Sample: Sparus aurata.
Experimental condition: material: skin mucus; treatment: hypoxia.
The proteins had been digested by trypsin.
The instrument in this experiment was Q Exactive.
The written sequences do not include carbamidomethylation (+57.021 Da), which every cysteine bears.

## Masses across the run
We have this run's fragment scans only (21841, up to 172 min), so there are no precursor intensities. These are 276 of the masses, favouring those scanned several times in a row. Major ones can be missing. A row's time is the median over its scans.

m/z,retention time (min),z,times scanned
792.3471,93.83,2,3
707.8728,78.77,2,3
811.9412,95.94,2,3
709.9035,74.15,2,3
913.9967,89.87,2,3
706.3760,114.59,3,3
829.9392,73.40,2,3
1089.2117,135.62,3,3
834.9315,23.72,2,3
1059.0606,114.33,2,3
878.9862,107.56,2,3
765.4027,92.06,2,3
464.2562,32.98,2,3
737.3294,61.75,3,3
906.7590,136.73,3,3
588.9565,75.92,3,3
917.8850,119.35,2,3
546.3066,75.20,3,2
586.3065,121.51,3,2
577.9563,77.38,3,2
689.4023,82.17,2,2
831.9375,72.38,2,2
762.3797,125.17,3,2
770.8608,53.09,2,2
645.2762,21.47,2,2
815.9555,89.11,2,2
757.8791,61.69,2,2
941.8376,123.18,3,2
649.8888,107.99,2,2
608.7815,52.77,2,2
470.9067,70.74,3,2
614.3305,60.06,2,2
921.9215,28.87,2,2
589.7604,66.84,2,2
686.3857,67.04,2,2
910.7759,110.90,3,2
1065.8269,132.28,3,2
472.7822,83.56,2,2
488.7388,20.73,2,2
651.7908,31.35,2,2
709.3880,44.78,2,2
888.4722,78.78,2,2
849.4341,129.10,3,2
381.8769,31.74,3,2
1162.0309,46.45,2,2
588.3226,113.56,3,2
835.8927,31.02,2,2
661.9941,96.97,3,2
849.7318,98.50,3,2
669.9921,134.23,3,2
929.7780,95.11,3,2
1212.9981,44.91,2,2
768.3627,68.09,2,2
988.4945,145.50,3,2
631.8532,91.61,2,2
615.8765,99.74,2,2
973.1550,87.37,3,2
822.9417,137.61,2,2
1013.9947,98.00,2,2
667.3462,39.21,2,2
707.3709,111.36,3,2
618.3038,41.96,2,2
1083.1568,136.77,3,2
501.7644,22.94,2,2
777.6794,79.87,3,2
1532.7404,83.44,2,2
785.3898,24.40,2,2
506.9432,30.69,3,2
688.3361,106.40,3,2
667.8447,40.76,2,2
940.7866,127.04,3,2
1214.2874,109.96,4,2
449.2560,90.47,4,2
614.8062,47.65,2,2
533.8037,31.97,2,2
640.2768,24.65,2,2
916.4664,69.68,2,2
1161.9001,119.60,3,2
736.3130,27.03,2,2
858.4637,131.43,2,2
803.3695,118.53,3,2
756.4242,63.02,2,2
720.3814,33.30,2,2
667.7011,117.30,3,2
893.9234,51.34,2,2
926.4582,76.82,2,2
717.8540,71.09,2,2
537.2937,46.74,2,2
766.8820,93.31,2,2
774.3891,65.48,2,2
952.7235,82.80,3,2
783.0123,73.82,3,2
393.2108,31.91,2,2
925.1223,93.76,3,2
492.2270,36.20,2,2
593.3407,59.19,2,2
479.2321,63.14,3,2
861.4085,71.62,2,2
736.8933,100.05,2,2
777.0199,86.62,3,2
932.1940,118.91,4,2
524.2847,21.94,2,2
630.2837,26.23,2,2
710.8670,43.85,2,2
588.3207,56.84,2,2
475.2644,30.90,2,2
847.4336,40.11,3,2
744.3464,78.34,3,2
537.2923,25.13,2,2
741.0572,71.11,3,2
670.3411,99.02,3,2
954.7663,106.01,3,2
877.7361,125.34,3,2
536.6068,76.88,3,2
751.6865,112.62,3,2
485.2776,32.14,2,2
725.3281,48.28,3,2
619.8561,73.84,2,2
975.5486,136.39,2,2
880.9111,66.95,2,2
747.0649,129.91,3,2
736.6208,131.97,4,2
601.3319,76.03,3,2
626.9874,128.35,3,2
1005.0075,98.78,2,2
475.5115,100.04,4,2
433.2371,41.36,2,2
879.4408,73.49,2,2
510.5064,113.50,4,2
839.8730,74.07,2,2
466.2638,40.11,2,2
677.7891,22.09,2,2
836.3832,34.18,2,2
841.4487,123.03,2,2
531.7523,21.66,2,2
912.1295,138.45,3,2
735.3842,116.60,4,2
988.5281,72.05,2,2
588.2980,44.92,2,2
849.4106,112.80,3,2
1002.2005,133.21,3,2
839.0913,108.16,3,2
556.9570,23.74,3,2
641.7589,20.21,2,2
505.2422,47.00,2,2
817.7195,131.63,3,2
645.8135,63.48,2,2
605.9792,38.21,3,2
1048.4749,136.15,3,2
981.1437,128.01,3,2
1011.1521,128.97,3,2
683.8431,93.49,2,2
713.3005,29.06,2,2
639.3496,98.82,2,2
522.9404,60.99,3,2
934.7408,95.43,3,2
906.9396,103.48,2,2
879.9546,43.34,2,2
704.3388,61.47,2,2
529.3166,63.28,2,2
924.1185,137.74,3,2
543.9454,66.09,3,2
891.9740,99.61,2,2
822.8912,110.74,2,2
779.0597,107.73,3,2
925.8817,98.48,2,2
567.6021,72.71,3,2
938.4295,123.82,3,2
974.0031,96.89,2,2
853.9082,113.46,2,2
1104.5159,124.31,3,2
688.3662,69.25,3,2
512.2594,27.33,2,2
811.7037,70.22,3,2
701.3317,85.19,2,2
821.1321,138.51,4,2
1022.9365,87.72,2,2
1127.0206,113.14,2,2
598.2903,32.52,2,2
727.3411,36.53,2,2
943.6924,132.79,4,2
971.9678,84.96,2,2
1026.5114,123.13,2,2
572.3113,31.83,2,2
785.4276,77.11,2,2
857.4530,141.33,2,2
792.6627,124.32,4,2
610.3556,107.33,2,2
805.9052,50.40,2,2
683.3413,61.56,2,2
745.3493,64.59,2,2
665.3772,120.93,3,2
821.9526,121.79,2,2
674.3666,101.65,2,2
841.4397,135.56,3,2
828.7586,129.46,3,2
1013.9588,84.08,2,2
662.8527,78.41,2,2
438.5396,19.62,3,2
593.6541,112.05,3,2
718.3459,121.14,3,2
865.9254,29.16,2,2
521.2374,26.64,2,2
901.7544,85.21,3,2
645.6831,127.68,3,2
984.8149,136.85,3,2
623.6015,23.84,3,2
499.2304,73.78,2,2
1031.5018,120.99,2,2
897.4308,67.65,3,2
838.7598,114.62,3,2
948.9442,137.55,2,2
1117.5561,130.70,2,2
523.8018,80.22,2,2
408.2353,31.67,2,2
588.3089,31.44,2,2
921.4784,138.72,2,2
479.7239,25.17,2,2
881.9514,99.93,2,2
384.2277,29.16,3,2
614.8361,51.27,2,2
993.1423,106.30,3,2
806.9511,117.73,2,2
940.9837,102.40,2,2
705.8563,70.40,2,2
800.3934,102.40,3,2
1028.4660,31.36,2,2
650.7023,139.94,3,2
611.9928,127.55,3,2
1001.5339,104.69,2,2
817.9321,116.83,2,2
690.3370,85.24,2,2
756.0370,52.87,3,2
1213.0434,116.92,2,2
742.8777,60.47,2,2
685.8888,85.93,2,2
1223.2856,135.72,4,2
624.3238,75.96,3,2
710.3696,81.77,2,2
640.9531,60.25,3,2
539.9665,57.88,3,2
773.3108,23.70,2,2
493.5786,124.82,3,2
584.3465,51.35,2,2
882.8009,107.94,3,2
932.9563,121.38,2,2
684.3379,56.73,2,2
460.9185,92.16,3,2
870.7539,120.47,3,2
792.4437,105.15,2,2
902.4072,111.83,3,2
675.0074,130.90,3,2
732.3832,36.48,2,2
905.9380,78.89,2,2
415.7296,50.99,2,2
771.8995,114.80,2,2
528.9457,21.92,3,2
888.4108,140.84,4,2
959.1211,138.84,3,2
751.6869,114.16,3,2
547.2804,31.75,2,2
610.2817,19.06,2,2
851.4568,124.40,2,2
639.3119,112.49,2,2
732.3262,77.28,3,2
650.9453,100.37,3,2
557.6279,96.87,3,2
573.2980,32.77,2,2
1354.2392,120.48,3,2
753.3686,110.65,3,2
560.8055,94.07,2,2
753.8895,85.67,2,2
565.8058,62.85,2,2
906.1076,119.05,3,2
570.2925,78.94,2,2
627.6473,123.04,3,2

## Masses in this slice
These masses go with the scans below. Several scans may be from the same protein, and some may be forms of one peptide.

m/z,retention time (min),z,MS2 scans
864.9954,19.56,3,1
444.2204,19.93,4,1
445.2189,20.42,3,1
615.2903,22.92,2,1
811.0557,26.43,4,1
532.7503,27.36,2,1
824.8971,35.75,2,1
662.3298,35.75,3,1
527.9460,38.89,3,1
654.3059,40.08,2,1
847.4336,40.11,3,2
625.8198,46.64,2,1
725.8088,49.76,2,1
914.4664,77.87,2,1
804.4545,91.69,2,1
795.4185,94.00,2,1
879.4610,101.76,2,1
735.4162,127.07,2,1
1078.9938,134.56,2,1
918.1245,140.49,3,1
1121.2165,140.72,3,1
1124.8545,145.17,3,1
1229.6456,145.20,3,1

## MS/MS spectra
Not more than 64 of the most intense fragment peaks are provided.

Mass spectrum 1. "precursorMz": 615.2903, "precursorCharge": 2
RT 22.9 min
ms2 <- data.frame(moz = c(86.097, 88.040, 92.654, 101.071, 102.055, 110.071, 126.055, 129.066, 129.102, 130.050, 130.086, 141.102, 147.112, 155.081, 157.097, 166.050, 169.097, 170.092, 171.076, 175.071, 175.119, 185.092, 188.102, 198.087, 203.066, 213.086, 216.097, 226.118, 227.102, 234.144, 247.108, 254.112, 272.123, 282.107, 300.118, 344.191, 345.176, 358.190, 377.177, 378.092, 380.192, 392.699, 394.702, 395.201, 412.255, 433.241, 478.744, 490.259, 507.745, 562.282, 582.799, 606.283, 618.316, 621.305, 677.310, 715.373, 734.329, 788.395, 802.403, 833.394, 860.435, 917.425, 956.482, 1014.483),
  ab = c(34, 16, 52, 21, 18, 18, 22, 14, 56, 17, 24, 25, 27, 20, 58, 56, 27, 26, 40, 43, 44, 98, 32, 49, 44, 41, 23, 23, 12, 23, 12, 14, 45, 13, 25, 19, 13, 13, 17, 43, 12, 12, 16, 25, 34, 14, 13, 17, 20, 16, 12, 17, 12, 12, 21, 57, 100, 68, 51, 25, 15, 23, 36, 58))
Labelled peaks:
- 86.10: immonium L/I
- 88.04: immonium D
- 101.07: a(1)
- 175.12: y(1)
- 188.10: a(2)
- 198.09: b(2)-H2O
- 216.10: b(2)
- 282.11: int SPD-H2O
- 300.12: int SPD
- 358.19: y(6)++
- 377.18: y(3)
- 392.70: y(7)-H2O++
- 490.26: y(4)
- 507.75: y(9)++
- 606.28: prec-H2O++
- 618.32: y(5)
- 715.37: y(6)
- 802.40: y(7)
- 917.43: y(8)
- 1014.48: y(9)
Best match: QSPDSPQLSDR (very strong)
Source protein: Rho GTPase activating protein 27, like (arhgap27l, A0A671WHQ9)

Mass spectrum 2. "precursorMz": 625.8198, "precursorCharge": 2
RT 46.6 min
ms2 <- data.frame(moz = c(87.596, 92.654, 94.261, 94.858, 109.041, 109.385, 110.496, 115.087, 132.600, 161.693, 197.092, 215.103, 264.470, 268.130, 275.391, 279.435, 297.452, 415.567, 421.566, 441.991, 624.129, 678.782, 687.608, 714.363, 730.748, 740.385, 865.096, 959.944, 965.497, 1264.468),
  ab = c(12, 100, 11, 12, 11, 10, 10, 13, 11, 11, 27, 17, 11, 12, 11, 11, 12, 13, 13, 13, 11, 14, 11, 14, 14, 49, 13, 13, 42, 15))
Labelled peaks:
- 197.09: b(2)-H2O
- 215.10: b(2)
- 268.13: b(3)-H2O
- 740.39: y(6)
- 965.50: y(8)
Best match: [+42.0106]-ATAPQPSLHMR (strong)
Source protein: Receptor (TNFRSF)-interacting serine-threonine kinase 1, like (ripk1l, A0A671Y7F5)

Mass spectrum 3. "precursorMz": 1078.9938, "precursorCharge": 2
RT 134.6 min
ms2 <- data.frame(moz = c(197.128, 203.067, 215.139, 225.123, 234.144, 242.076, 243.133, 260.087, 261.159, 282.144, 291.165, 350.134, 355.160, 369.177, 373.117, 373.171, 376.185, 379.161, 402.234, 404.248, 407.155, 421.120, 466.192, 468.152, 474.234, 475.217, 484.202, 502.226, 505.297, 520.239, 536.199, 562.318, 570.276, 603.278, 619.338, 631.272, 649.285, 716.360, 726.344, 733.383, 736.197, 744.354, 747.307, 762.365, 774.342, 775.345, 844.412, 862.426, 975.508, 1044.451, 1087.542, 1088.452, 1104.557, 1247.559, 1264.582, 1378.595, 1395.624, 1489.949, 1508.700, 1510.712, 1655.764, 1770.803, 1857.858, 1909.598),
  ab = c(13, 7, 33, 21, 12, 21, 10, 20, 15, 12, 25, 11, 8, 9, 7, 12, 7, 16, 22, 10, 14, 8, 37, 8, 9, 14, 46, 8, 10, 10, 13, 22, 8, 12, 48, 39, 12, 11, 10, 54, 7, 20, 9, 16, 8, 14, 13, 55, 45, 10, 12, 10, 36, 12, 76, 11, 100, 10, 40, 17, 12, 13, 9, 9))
Labelled peaks:
- 203.07: int SD
- 215.14: a(2)
- 225.12: b(2)-H2O
- 234.14: y(2)
- 242.08: int GSD-H2O
- 243.13: b(2)
- 260.09: int GSD
- 261.16: int FL
- 282.14: b(3)-H2O
- 291.17: y(3)
- 350.13: int SDF
- 369.18: b(4)-H2O
- 373.17: int IGSD
- 376.19: int DFL
- 404.25: y(4)
- 407.16: int GSDF
- 421.12: int MCE
- 484.20: b(5)-H2O
- 505.30: y(5)
- 562.32: y(6)
- 619.34: y(7)
- 631.27: b(6)-H2O
- 649.29: b(6)
- 716.36: y(8)-NH3
- 733.38: y(8)
- 744.35: b(7)-H2O
- 762.37: b(7)
- 844.41: y(9)-H2O
- 862.43: y(9)
- 975.51: y(10)
- 1104.56: y(11)
- 1247.56: y(12)-NH3
- 1264.58: y(12)
- 1378.60: y(13)-NH3
- 1395.62: y(13)
- 1508.70: y(14)
- 1655.76: y(15)
- 1770.80: y(16)
Best match: EIGSDFLMCEIENGGTLGSK (very strong)
Source protein: Pyruvate kinase (PKM, A0A671VT28)

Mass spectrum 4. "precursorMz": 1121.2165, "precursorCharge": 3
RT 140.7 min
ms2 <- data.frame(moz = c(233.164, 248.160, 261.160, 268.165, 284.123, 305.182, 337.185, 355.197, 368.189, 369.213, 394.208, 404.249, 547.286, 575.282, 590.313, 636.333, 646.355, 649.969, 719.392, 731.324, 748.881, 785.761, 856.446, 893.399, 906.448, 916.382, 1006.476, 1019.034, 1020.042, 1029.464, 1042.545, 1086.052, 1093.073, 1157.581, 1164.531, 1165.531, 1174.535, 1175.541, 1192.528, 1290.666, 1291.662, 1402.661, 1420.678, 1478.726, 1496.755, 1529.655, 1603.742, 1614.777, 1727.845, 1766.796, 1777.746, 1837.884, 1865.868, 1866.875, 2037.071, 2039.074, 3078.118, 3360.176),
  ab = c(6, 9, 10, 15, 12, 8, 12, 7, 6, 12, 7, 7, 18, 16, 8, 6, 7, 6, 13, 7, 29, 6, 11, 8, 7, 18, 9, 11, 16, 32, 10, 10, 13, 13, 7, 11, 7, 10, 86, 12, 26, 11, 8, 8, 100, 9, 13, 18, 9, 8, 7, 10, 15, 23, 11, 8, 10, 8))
Labelled peaks:
- 248.16: y(2)
- 268.17: int PLG
- 305.18: y(3)
- 355.20: int PLGS
- 404.25: y(4)
- 575.28: int PLGSGY
- 719.39: y(7)
- 748.88: y(14)++
- 856.45: y(8)
- 916.38: b(8)
- 1029.46: b(9)
- 1042.55: y(10)
- 1157.58: y(11)
- 1164.53: a(10)
- 1192.53: b(10)
- 1402.66: b(12)
- 1496.76: y(14)
- 1603.74: b(15)
- 1766.80: b(16)
- 1837.88: a(17)
- 1865.87: b(17)
- 1866.88: b(17) iso1
Best match: [+42.0106]-MDGRLDADLYPLGSGYVPEIDSVHDISVGTK (strong)
Source protein: Polypyrimidine tract-binding protein 1 (PTBP1, A0A671YY51)

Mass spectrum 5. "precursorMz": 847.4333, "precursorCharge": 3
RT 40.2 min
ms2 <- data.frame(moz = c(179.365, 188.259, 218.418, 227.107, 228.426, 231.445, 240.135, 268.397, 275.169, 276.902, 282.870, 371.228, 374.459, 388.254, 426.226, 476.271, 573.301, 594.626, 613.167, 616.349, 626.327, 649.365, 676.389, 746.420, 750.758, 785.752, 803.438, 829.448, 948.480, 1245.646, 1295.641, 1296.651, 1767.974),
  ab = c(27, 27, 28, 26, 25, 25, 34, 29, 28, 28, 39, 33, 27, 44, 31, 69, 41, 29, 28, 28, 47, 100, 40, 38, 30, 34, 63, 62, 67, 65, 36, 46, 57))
Labelled peaks:
- 371.23: y(4)-NH3
- 388.25: y(4)
- 616.35: y(6)
- 948.48: y(10)
- 1245.65: y(13)
- 1295.64: b(14)
- 1296.65: b(14) iso1
Best match: TASGSPRPAGRAGQ[+0.9840]PTVTSGSPMAAVK (weak)
Source protein: Dynein light intermediate chain (DYNC1LI2, A0A671TMC1), if the peptide is right

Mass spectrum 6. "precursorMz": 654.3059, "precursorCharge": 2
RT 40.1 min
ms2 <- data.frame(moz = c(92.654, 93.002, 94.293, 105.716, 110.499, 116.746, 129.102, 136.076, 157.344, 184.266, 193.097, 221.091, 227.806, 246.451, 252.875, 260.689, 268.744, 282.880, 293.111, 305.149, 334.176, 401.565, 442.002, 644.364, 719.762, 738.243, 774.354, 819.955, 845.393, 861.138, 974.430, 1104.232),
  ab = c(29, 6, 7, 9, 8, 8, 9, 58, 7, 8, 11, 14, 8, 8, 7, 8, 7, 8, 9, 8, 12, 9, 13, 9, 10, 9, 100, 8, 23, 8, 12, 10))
Labelled peaks:
- 136.08: immonium Y
- 193.10: int GY-CO
- 221.09: int GY
- 293.11: int YE
- 334.18: b(3)
- 774.35: y(7)
- 845.39: y(8)
- 974.43: y(9)
Best match: LGYEAPGCGVER (strong)
Source protein: m7GpppX diphosphatase (DCPS, A0A671Y491)

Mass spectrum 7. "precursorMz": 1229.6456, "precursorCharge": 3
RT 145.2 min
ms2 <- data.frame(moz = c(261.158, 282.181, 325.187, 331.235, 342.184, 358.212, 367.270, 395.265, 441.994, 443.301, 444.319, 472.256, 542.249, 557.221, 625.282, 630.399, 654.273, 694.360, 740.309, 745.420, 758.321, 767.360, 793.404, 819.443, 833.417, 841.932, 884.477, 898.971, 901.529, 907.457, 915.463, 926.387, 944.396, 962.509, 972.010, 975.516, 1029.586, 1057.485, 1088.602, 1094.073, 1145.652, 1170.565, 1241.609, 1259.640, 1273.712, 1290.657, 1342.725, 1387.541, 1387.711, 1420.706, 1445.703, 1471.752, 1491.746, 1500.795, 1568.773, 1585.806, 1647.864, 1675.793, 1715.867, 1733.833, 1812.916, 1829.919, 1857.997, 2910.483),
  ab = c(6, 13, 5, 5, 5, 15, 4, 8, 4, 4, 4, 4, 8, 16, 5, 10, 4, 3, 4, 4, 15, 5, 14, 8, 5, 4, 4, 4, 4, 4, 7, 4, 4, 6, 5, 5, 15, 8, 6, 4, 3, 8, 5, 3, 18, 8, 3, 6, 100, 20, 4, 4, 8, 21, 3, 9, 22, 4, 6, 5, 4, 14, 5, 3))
Labelled peaks:
- 261.16: int IF
- 282.18: int PIA
- 325.19: int NPI
- 331.24: y(3)
- 342.18: b(3)
- 358.21: int PIF
- 395.27: int PIAI
- 444.32: y(4)
- 472.26: int NPIF
- 542.25: int PSDLE
- 557.22: int PSEEN
- 630.40: y(5)
- 654.27: int PSEENP
- 694.36: y(12)++
- 745.42: y(6)
- 915.46: b(16)++
- 975.52: y(8)
- 1088.60: y(9)
- 1094.07: b(19)++
- 1145.65: b(10)
- 1273.71: b(11)
- 1290.66: y(11)
- 1387.71: y(12)
- 1471.75: b(26)++
- 1500.80: y(13)
- 1647.86: y(14)
- 1715.87: b(15)
- 1812.92: b(16)-NH3
- 1829.92: b(16)
- 1858.00: y(16)
Best match: LMPIAIQLHQQPSEENPIFLPSDLETDWLLAK (strong)
Source protein: Si:dkey-17e16.9 (LOC115573718, A0A671WXM6)

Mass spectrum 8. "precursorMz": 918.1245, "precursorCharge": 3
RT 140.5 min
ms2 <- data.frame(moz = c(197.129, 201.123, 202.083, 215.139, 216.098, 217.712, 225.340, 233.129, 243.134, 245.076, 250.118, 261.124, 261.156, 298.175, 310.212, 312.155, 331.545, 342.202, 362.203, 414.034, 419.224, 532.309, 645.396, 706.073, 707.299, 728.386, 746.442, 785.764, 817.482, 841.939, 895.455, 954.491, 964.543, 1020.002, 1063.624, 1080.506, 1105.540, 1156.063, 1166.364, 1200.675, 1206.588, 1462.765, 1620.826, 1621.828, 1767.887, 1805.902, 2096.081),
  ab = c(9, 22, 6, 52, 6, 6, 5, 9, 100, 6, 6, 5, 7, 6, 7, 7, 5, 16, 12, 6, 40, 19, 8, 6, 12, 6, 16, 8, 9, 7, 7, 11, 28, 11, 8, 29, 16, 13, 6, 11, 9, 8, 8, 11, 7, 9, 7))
Labelled peaks:
- 201.12: int VT
- 215.14: a(2)
- 216.10: int TN
- 243.13: b(2)
- 261.16: y(3)
- 342.20: b(3)
- 362.20: y(4)
- 419.22: y(5)
- 532.31: y(6)
- 645.40: y(7)
- 746.44: y(8)
- 817.48: y(9)
- 964.54: y(10)
- 1063.62: y(11)
- 1200.68: y(12)
- 1462.77: y(14)
- 1620.83: y(16)
- 1621.83: y(16) iso1
- 1805.90: y(18)
Best match: LEVTTGNMTNAGTFDHVFATLIGTGGK (very strong)
Source protein: Si:dkey-17e16.9 (LOC115573718, A0A671WXM6)

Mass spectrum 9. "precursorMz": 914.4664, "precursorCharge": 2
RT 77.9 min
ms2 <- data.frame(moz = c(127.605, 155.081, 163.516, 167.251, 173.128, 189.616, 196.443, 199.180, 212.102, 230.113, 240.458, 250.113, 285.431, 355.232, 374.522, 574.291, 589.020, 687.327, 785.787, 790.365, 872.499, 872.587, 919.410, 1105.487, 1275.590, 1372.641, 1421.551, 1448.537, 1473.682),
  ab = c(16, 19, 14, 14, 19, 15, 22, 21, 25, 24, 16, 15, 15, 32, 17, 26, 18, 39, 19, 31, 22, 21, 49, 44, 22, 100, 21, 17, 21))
Labelled peaks:
- 155.08: int PG
- 199.18: a(2)
- 212.10: int QT-H2O
- 230.11: int QT
- 355.23: b(3)
- 574.29: y(5)
- 790.37: y(7)
- 919.41: y(8)
- 1105.49: y(9)
- 1275.59: y(11)
- 1372.64: y(12)
- 1473.68: y(13)
Best match: ILQTPGLWESENQGQK (strong)
Source protein: small monomeric GTPase (RAB18, A0A671V167)

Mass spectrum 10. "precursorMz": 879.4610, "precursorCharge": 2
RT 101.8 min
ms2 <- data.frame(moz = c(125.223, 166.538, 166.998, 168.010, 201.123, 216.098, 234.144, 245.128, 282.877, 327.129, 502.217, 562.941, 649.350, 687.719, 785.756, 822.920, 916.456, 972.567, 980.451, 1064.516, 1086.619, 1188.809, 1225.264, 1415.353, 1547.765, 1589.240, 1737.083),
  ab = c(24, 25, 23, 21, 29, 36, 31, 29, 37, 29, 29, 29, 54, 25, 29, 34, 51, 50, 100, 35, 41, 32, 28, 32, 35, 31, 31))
Labelled peaks:
- 234.14: y(2)
- 327.13: int PGGD
- 649.35: y(6)
- 822.92: y(16)++
- 972.57: y(9)
- 1086.62: y(10)
- 1547.77: y(15)
Best match: LPGGDMTNPLLNTSLSK (strong)
Source protein: Im:7138535 (im:7138535, A0A671WVP8)

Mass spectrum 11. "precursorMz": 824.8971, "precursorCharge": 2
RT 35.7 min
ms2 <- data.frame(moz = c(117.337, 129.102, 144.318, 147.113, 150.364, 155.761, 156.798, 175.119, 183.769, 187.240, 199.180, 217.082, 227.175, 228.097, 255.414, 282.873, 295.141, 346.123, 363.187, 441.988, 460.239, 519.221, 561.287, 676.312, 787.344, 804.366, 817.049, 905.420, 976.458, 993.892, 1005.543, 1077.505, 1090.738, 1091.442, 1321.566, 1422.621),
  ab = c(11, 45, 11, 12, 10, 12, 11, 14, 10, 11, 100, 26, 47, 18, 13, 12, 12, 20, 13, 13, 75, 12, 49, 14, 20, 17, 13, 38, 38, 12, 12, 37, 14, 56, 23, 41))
Labelled peaks:
- 129.10: y(1)-H2O
- 147.11: y(1)
- 199.18: a(2)
- 217.08: int TD
- 227.18: b(2)
- 346.12: int TDE
- 363.19: y(3)
- 460.24: y(4)
- 561.29: y(5)
- 676.31: y(6)
- 787.34: y(7)-NH3
- 804.37: y(7)
- 905.42: y(8)
- 976.46: y(9)
- 1077.51: y(10)
- 1321.57: y(12)
- 1422.62: y(13)
Best match: LITDETATQDTPSEK (very strong)
Source protein: Poly [ADP-ribose] polymerase (parp14rs1, A0A671VZ19)

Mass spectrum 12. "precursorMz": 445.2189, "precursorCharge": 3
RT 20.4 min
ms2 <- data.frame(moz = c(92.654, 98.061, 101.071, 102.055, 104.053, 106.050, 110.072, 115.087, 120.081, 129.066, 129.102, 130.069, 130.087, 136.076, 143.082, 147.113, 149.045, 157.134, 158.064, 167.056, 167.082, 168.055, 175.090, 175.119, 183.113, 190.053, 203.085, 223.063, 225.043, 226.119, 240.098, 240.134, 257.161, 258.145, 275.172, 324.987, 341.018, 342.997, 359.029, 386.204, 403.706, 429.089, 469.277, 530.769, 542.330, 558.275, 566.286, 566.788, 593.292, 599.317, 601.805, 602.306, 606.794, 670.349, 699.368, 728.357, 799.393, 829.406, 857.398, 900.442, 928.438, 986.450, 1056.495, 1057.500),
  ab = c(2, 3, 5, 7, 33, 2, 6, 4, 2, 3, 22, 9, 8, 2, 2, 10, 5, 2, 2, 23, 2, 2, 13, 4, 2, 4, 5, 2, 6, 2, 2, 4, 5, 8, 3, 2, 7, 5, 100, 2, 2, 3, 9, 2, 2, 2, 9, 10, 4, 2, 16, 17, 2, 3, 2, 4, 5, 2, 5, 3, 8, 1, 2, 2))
Labelled peaks:
- 101.07: immonium Q
- 102.06: immonium E
- 104.05: immonium M
- 129.10: y(1)-H2O
- 130.09: y(1)-NH3
- 147.11: y(1)
- 175.09: a(2)
- 203.09: b(2)
- 257.16: y(2)-H2O
- 258.15: y(2)-NH3
- 275.17: y(2)
- 386.20: y(3)-H2O
- 530.77: y(8)++
- 566.29: y(9)++
- 566.79: y(9)++ iso1
- 593.29: y(10)-NH3++
- 601.81: y(10)++
- 602.31: y(10)++ iso1
Best match: MAALREEEEQK (very strong)
Source protein: Uncharacterized protein (A0A671W8I2)

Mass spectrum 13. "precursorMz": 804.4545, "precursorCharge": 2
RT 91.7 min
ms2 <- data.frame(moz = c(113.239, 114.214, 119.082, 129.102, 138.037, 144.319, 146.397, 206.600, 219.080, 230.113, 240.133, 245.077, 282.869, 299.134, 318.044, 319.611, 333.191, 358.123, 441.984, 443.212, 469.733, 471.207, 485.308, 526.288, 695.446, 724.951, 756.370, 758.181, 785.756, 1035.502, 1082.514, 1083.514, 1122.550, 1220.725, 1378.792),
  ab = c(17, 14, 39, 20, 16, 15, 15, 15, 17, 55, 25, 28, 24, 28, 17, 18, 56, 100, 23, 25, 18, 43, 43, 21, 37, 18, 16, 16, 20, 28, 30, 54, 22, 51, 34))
Labelled peaks:
- 129.10: y(1)-H2O
- 230.11: b(2)
- 299.13: b(3)-H2O
- 485.31: y(4)
- 526.29: int PVELS
- 695.45: y(6)
- 1220.73: y(11)
- 1378.79: y(13)
Best match: TQSAPVELSPLPQLK (strong)
Source protein: Serine/threonine protein phosphatase 2A regulatory subunit (PPP2R5A, A0A671VE42)

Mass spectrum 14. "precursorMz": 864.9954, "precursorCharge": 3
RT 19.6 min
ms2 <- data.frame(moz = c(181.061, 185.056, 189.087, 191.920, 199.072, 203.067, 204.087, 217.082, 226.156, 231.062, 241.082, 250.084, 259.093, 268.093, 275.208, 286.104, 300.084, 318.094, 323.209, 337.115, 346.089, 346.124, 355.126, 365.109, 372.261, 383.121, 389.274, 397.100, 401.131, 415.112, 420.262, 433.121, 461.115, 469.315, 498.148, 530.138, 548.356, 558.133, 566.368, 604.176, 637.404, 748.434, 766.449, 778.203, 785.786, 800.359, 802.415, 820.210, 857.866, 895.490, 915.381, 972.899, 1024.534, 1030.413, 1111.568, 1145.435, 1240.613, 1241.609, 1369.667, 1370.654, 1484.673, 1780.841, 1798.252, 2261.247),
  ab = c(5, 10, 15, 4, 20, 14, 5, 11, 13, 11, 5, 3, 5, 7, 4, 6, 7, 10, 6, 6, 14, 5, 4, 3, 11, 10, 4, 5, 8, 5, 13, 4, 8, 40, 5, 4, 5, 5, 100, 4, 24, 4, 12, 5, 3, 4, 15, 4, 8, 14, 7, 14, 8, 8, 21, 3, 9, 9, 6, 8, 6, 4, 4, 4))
Labelled peaks:
- 185.06: int SD-H2O
- 189.09: a(2)
- 199.07: b(2)-H2O
- 203.07: int SD
- 217.08: b(2)
- 226.16: int PK
- 231.06: int DD
- 241.08: int EE-H2O
- 259.09: int EE
- 275.21: y(2)
- 286.10: b(3)-H2O
- 300.08: int SDD-H2O
- 318.09: int SDD
- 323.21: int PPK
- 346.09: int DDD
- 346.12: int EES
- 372.26: y(3)
- 401.13: b(4)-H2O
- 420.26: int PPPK
- 433.12: int SDDD
- 461.12: int DDDD
- 469.32: y(4)
- 566.37: y(5)
- 637.40: y(6)
- 748.43: y(7)-H2O
- 766.45: y(7)
- 800.36: y(14)++
- 857.87: y(15)++
- 895.49: y(8)
- 915.38: y(16)++
- 972.90: y(17)++
- 1024.53: y(9)
- 1030.41: y(18)++
- 1111.57: y(10)
- 1145.44: y(20)++
- 1240.61: y(11)
- 1241.61: y(11) iso1
- 1369.67: y(12)
- 1484.67: y(13)
Best match: ESSDDDDDDDDEESEEEAPPPKK (very strong)
Source protein: Nucleolin (ncl, A0A671Z3U5)

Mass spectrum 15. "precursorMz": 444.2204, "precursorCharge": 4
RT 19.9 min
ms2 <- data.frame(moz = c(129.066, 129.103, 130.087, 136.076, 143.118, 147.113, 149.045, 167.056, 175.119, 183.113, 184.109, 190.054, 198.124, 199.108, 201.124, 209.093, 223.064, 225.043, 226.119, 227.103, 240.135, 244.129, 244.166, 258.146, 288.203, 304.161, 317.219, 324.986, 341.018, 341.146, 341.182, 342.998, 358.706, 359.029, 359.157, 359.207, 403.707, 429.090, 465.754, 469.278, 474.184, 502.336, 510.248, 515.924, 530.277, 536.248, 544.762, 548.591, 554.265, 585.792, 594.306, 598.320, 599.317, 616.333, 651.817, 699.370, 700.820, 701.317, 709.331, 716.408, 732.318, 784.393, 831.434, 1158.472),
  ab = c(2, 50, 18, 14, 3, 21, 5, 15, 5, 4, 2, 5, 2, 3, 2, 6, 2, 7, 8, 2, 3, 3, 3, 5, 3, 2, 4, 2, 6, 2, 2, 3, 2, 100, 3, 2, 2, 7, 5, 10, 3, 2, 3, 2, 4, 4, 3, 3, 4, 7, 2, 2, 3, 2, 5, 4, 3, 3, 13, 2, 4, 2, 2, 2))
Labelled peaks:
- 129.10: y(1)-H2O
- 130.09: y(1)-NH3
- 147.11: y(1)
- 201.12: a(2)
- 317.22: y(3)
- 358.71: y(6)++
- 359.16: int DKD
- 465.75: y(8)++
- 474.18: int DKDD
- 515.92: y(13)+++
- 530.28: y(9)++
- 554.27: y(14)+++
- 585.79: y(10)-NH3++
- 594.31: y(10)++
- 651.82: y(11)++
- 700.82: y(12)-NH3++
- 701.32: y(12)-NH3++ iso1
- 709.33: y(12)++
- 716.41: y(6)
- 831.43: y(7)
Best match: IDKDDQEVDRNEGLK (very strong)
Source protein: small monomeric GTPase (RAB18, A0A671V167)

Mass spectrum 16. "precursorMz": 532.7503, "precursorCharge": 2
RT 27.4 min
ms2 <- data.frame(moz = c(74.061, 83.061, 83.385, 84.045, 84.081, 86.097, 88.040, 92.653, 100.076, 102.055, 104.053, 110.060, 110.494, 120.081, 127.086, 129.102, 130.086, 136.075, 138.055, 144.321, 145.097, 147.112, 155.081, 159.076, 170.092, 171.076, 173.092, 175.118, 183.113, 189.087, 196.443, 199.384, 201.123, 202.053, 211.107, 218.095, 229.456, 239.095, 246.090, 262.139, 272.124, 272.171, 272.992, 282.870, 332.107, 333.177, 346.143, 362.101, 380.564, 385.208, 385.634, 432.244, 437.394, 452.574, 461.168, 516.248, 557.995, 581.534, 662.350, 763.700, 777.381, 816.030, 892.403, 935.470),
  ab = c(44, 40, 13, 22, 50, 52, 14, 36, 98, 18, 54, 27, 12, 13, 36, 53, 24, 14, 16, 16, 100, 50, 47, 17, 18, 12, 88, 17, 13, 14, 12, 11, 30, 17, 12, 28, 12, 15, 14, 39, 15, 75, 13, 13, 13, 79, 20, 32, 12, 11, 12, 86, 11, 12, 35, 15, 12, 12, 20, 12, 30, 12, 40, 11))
Labelled peaks:
- 74.06: immonium T
- 84.08: immonium K-NH3
- 88.04: immonium D
- 104.05: immonium M
- 129.10: y(1)-H2O
- 130.09: y(1)-NH3
- 145.10: a(2)
- 147.11: y(1)
- 155.08: b(2)-H2O
- 173.09: b(2)
- 262.14: y(2)
- 332.11: int TDD
- 333.18: y(3)
- 346.14: int DMV
- 362.10: int DDM
- 385.21: int VVAD
- 432.24: y(4)
- 461.17: int DDMV
- 662.35: y(6)
- 777.38: y(7)
- 892.40: y(8)
Best match: ATDDMVVADK (very strong)
Source protein: Proteasome subunit beta (PSMB10, A0A671VLI8)

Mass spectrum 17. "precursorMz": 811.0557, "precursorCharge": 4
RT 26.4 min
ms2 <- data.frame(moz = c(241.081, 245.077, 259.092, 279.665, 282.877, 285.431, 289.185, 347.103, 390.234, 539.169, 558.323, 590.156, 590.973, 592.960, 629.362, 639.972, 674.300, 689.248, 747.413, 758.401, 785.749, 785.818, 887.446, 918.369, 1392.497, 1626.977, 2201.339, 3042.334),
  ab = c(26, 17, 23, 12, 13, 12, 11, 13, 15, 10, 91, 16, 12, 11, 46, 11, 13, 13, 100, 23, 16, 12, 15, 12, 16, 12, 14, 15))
Labelled peaks:
- 241.08: int EE-H2O
- 245.08: int ED
- 259.09: int EE
- 279.67: y(6)++
- 289.19: y(3)
- 390.23: y(4)
- 558.32: y(6)
- 629.36: y(7)
- 674.30: b(6)
- 758.40: y(8)
- 887.45: y(9)
- 918.37: b(8)
- 1392.50: b(12)
Best match: AKEESEEDDDDEDDEDDDEEEEAPATAAK (strong)
Source protein: Nucleolin (ncl, A0A671Z3U5)

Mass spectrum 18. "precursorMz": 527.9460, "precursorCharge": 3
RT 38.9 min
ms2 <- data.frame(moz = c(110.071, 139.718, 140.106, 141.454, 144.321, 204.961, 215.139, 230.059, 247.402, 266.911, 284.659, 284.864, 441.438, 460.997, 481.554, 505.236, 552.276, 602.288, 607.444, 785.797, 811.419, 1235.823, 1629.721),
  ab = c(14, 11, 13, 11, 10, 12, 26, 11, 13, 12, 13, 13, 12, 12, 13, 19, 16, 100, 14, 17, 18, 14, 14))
Labelled peaks:
- 110.07: immonium H
- 215.14: b(2)
- 505.24: y(4)
- 552.28: b(5)
- 602.29: y(5)
Best match: LTHAEITTLPDNTR (strong)
Source protein: Prefoldin subunit 1 (PFDN1, A0A671TU49)

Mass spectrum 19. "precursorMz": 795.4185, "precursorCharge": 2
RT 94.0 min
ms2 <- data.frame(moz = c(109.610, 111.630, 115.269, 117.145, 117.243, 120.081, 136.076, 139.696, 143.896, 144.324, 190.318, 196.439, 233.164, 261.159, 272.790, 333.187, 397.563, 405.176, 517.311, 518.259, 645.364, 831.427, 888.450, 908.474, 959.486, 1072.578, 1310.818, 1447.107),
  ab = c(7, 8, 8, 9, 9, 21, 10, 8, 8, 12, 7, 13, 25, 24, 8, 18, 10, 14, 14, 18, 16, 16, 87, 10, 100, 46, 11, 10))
Labelled peaks:
- 120.08: immonium F
- 233.16: a(2)
- 261.16: b(2)
- 333.19: y(3)
- 405.18: int FEQ
- 517.31: y(5)
- 518.26: b(4)
- 645.36: y(6)
- 831.43: y(8)
- 888.45: y(9)
- 959.49: y(10)
- 1072.58: y(11)
Best match: LFEQLAGADQAISAR (very strong)
Source protein: Calpain 9 (CAPN9, A0A671TLG5)

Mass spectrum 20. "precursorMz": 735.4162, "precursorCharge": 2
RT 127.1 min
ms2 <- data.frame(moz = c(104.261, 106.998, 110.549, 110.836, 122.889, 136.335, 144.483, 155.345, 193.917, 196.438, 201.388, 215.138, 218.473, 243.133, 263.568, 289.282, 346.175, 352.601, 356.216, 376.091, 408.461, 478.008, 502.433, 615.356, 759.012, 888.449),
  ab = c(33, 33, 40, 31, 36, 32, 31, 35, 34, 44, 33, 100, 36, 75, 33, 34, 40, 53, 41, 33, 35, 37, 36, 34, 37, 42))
Labelled peaks:
- 215.14: a(2)
- 243.13: b(2)
- 356.22: b(3)
- 888.45: y(7)
Best match: EILILTYYSLNK (strong)
Source protein: Ig-like domain-containing protein (LOC115579705, A0A671WZ22)

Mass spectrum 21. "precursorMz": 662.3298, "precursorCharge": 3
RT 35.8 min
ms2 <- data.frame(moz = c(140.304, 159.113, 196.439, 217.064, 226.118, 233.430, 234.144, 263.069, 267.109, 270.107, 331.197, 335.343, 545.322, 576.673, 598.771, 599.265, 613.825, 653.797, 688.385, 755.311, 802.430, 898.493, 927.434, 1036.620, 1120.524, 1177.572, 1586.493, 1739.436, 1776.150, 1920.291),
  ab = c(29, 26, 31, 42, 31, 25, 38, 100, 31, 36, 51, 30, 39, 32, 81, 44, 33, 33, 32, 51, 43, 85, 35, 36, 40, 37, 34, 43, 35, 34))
Labelled peaks:
- 234.14: y(2)
- 267.11: b(2)
- 331.20: y(3)
- 545.32: y(5)
- 755.31: b(7)-H2O
- 898.49: y(8)
Best match: HEFGSQSVSQPQQTLPSK (strong)
Source protein: Poly [ADP-ribose] polymerase (parp14rs1, A0A671VZ19)

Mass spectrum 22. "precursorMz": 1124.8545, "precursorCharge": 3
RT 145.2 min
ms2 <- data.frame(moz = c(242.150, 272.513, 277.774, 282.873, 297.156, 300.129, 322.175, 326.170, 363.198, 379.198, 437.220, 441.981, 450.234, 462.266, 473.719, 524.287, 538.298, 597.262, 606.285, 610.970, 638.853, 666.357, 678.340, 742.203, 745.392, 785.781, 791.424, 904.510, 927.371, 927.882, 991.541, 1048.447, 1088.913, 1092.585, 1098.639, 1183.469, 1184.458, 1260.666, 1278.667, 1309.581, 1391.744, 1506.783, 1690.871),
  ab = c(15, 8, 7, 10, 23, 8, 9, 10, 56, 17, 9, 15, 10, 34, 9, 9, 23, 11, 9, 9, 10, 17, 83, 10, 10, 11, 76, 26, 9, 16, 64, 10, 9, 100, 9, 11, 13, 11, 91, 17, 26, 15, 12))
Labelled peaks:
- 242.15: b(2)
- 297.16: int PGAA
- 300.13: int GQN
- 322.18: b(3)-NH3
- 363.20: y(3)
- 379.20: b(4)-NH3
- 450.23: b(5)-NH3
- 462.27: y(4)
- 538.30: b(6)
- 666.36: b(8)
- 678.34: y(6)
- 791.42: y(7)
- 904.51: y(8)
- 991.54: y(9)
- 1092.59: y(10)
- 1260.67: y(11)-H2O
- 1278.67: y(11)
- 1309.58: b(14)
- 1391.74: y(12)
- 1690.87: y(15)
Best match: QLPGAAGAGDNNNEDEEGQNLWTSILSEVSTR (strong)
Source protein: Dynein light intermediate chain (DYNC1LI2, A0A671TMC1)

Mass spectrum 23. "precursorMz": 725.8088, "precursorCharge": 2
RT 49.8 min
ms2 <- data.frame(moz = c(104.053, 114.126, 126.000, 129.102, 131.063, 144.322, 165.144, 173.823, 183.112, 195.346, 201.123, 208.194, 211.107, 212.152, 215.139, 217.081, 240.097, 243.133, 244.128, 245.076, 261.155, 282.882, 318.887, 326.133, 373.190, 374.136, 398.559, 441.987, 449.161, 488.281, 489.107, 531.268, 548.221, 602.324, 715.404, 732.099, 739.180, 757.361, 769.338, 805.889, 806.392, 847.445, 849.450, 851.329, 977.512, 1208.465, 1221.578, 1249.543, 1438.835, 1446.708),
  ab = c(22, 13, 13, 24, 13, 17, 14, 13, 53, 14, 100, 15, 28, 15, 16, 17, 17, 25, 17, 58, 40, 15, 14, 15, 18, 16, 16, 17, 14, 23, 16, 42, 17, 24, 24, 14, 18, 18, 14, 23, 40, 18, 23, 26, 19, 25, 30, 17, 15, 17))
Labelled peaks:
- 215.14: a(2)
- 243.13: b(2)
- 531.27: y(4)
- 851.33: y(6)
- 1208.47: y(9)
Best match: LEEDLCCPVCR (strong)
Source protein: a variant or close relative of Uncharacterized protein (A0A671W8I2)

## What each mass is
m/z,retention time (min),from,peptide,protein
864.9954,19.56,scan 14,ESSDDDDDDDDEESEEEAPPPKK,ncl
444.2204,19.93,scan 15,IDKDDQEVDRNEGLK,RAB18
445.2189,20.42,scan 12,MAALREEEEQK,Uncharacterized protein (A0A671W8I2)
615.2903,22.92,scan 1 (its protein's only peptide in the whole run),QSPDSPQLSDR,arhgap27l (rests on one peptide)
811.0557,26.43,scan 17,AKEESEEDDDDEDDEDDDEEEEAPATAAK,ncl
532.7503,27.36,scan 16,ATDDMVVADK,PSMB10
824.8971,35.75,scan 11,LITDETATQDTPSEK,parp14rs1
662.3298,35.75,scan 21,HEFGSQSVSQPQQTLPSK,parp14rs1
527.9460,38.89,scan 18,LTHAEITTLPDNTR,PFDN1
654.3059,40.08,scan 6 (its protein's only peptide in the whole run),LGYEAPGCGVER,DCPS (rests on one peptide)
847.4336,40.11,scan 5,TASGSPRPAGRAGQ[+0.9840]PTVTSGSPMAAVK (uncertain),"DYNC1LI2, if the peptide is right"
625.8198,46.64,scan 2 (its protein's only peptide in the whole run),[+42.0106]-ATAPQPSLHMR,ripk1l (rests on one peptide)
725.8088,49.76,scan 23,LEEDLCCPVCR,a variant or close relative of Uncharacterized protein (A0A671W8I2)
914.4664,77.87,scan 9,ILQTPGLWESENQGQK,RAB18
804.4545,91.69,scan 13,TQSAPVELSPLPQLK,PPP2R5A
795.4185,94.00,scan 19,LFEQLAGADQAISAR,CAPN9
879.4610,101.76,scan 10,LPGGDMTNPLLNTSLSK,Im:7138535 (A0A671WVP8)
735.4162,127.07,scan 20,EILILTYYSLNK,Ig-like domain-containing protein (A0A671WZ22)
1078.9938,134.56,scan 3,EIGSDFLMCEIENGGTLGSK,PKM
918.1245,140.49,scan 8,LEVTTGNMTNAGTFDHVFATLIGTGGK,Si:dkey-17e16.9 (A0A671WXM6)
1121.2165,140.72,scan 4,[+42.0106]-MDGRLDADLYPLGSGYVPEIDSVHDISVGTK,PTBP1
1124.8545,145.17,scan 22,QLPGAAGAGDNNNEDEEGQNLWTSILSEVSTR,DYNC1LI2
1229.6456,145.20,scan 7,LMPIAIQLHQQPSEENPIFLPSDLETDWLLAK,Si:dkey-17e16.9 (A0A671WXM6)

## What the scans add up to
- Scans 7 and 8: 2 peptides of Si:dkey-17e16.9 (LOC115573718, A0A671WXM6). These scans cover residues 6-32 and 294-325 of its 633 residues.
- Scans 9 and 15: 2 peptides of small monomeric GTPase (RAB18, A0A671V167). These scans cover residues 124-138 and 169-184 of its 205 residues.
- Scans 11 and 21: 2 peptides of Poly [ADP-ribose] polymerase (parp14rs1, A0A671VZ19). These scans cover residues 84-98 and 958-975 of its 1783 residues.
- Scans 12 and 23: 2 peptides of Uncharacterized protein (A0A671W8I2) or of its close relatives.
- Scans 14 and 17: 2 peptides of Nucleolin (ncl, A0A671Z3U5). These scans cover residues 148-170 and 218-246 of its 694 residues.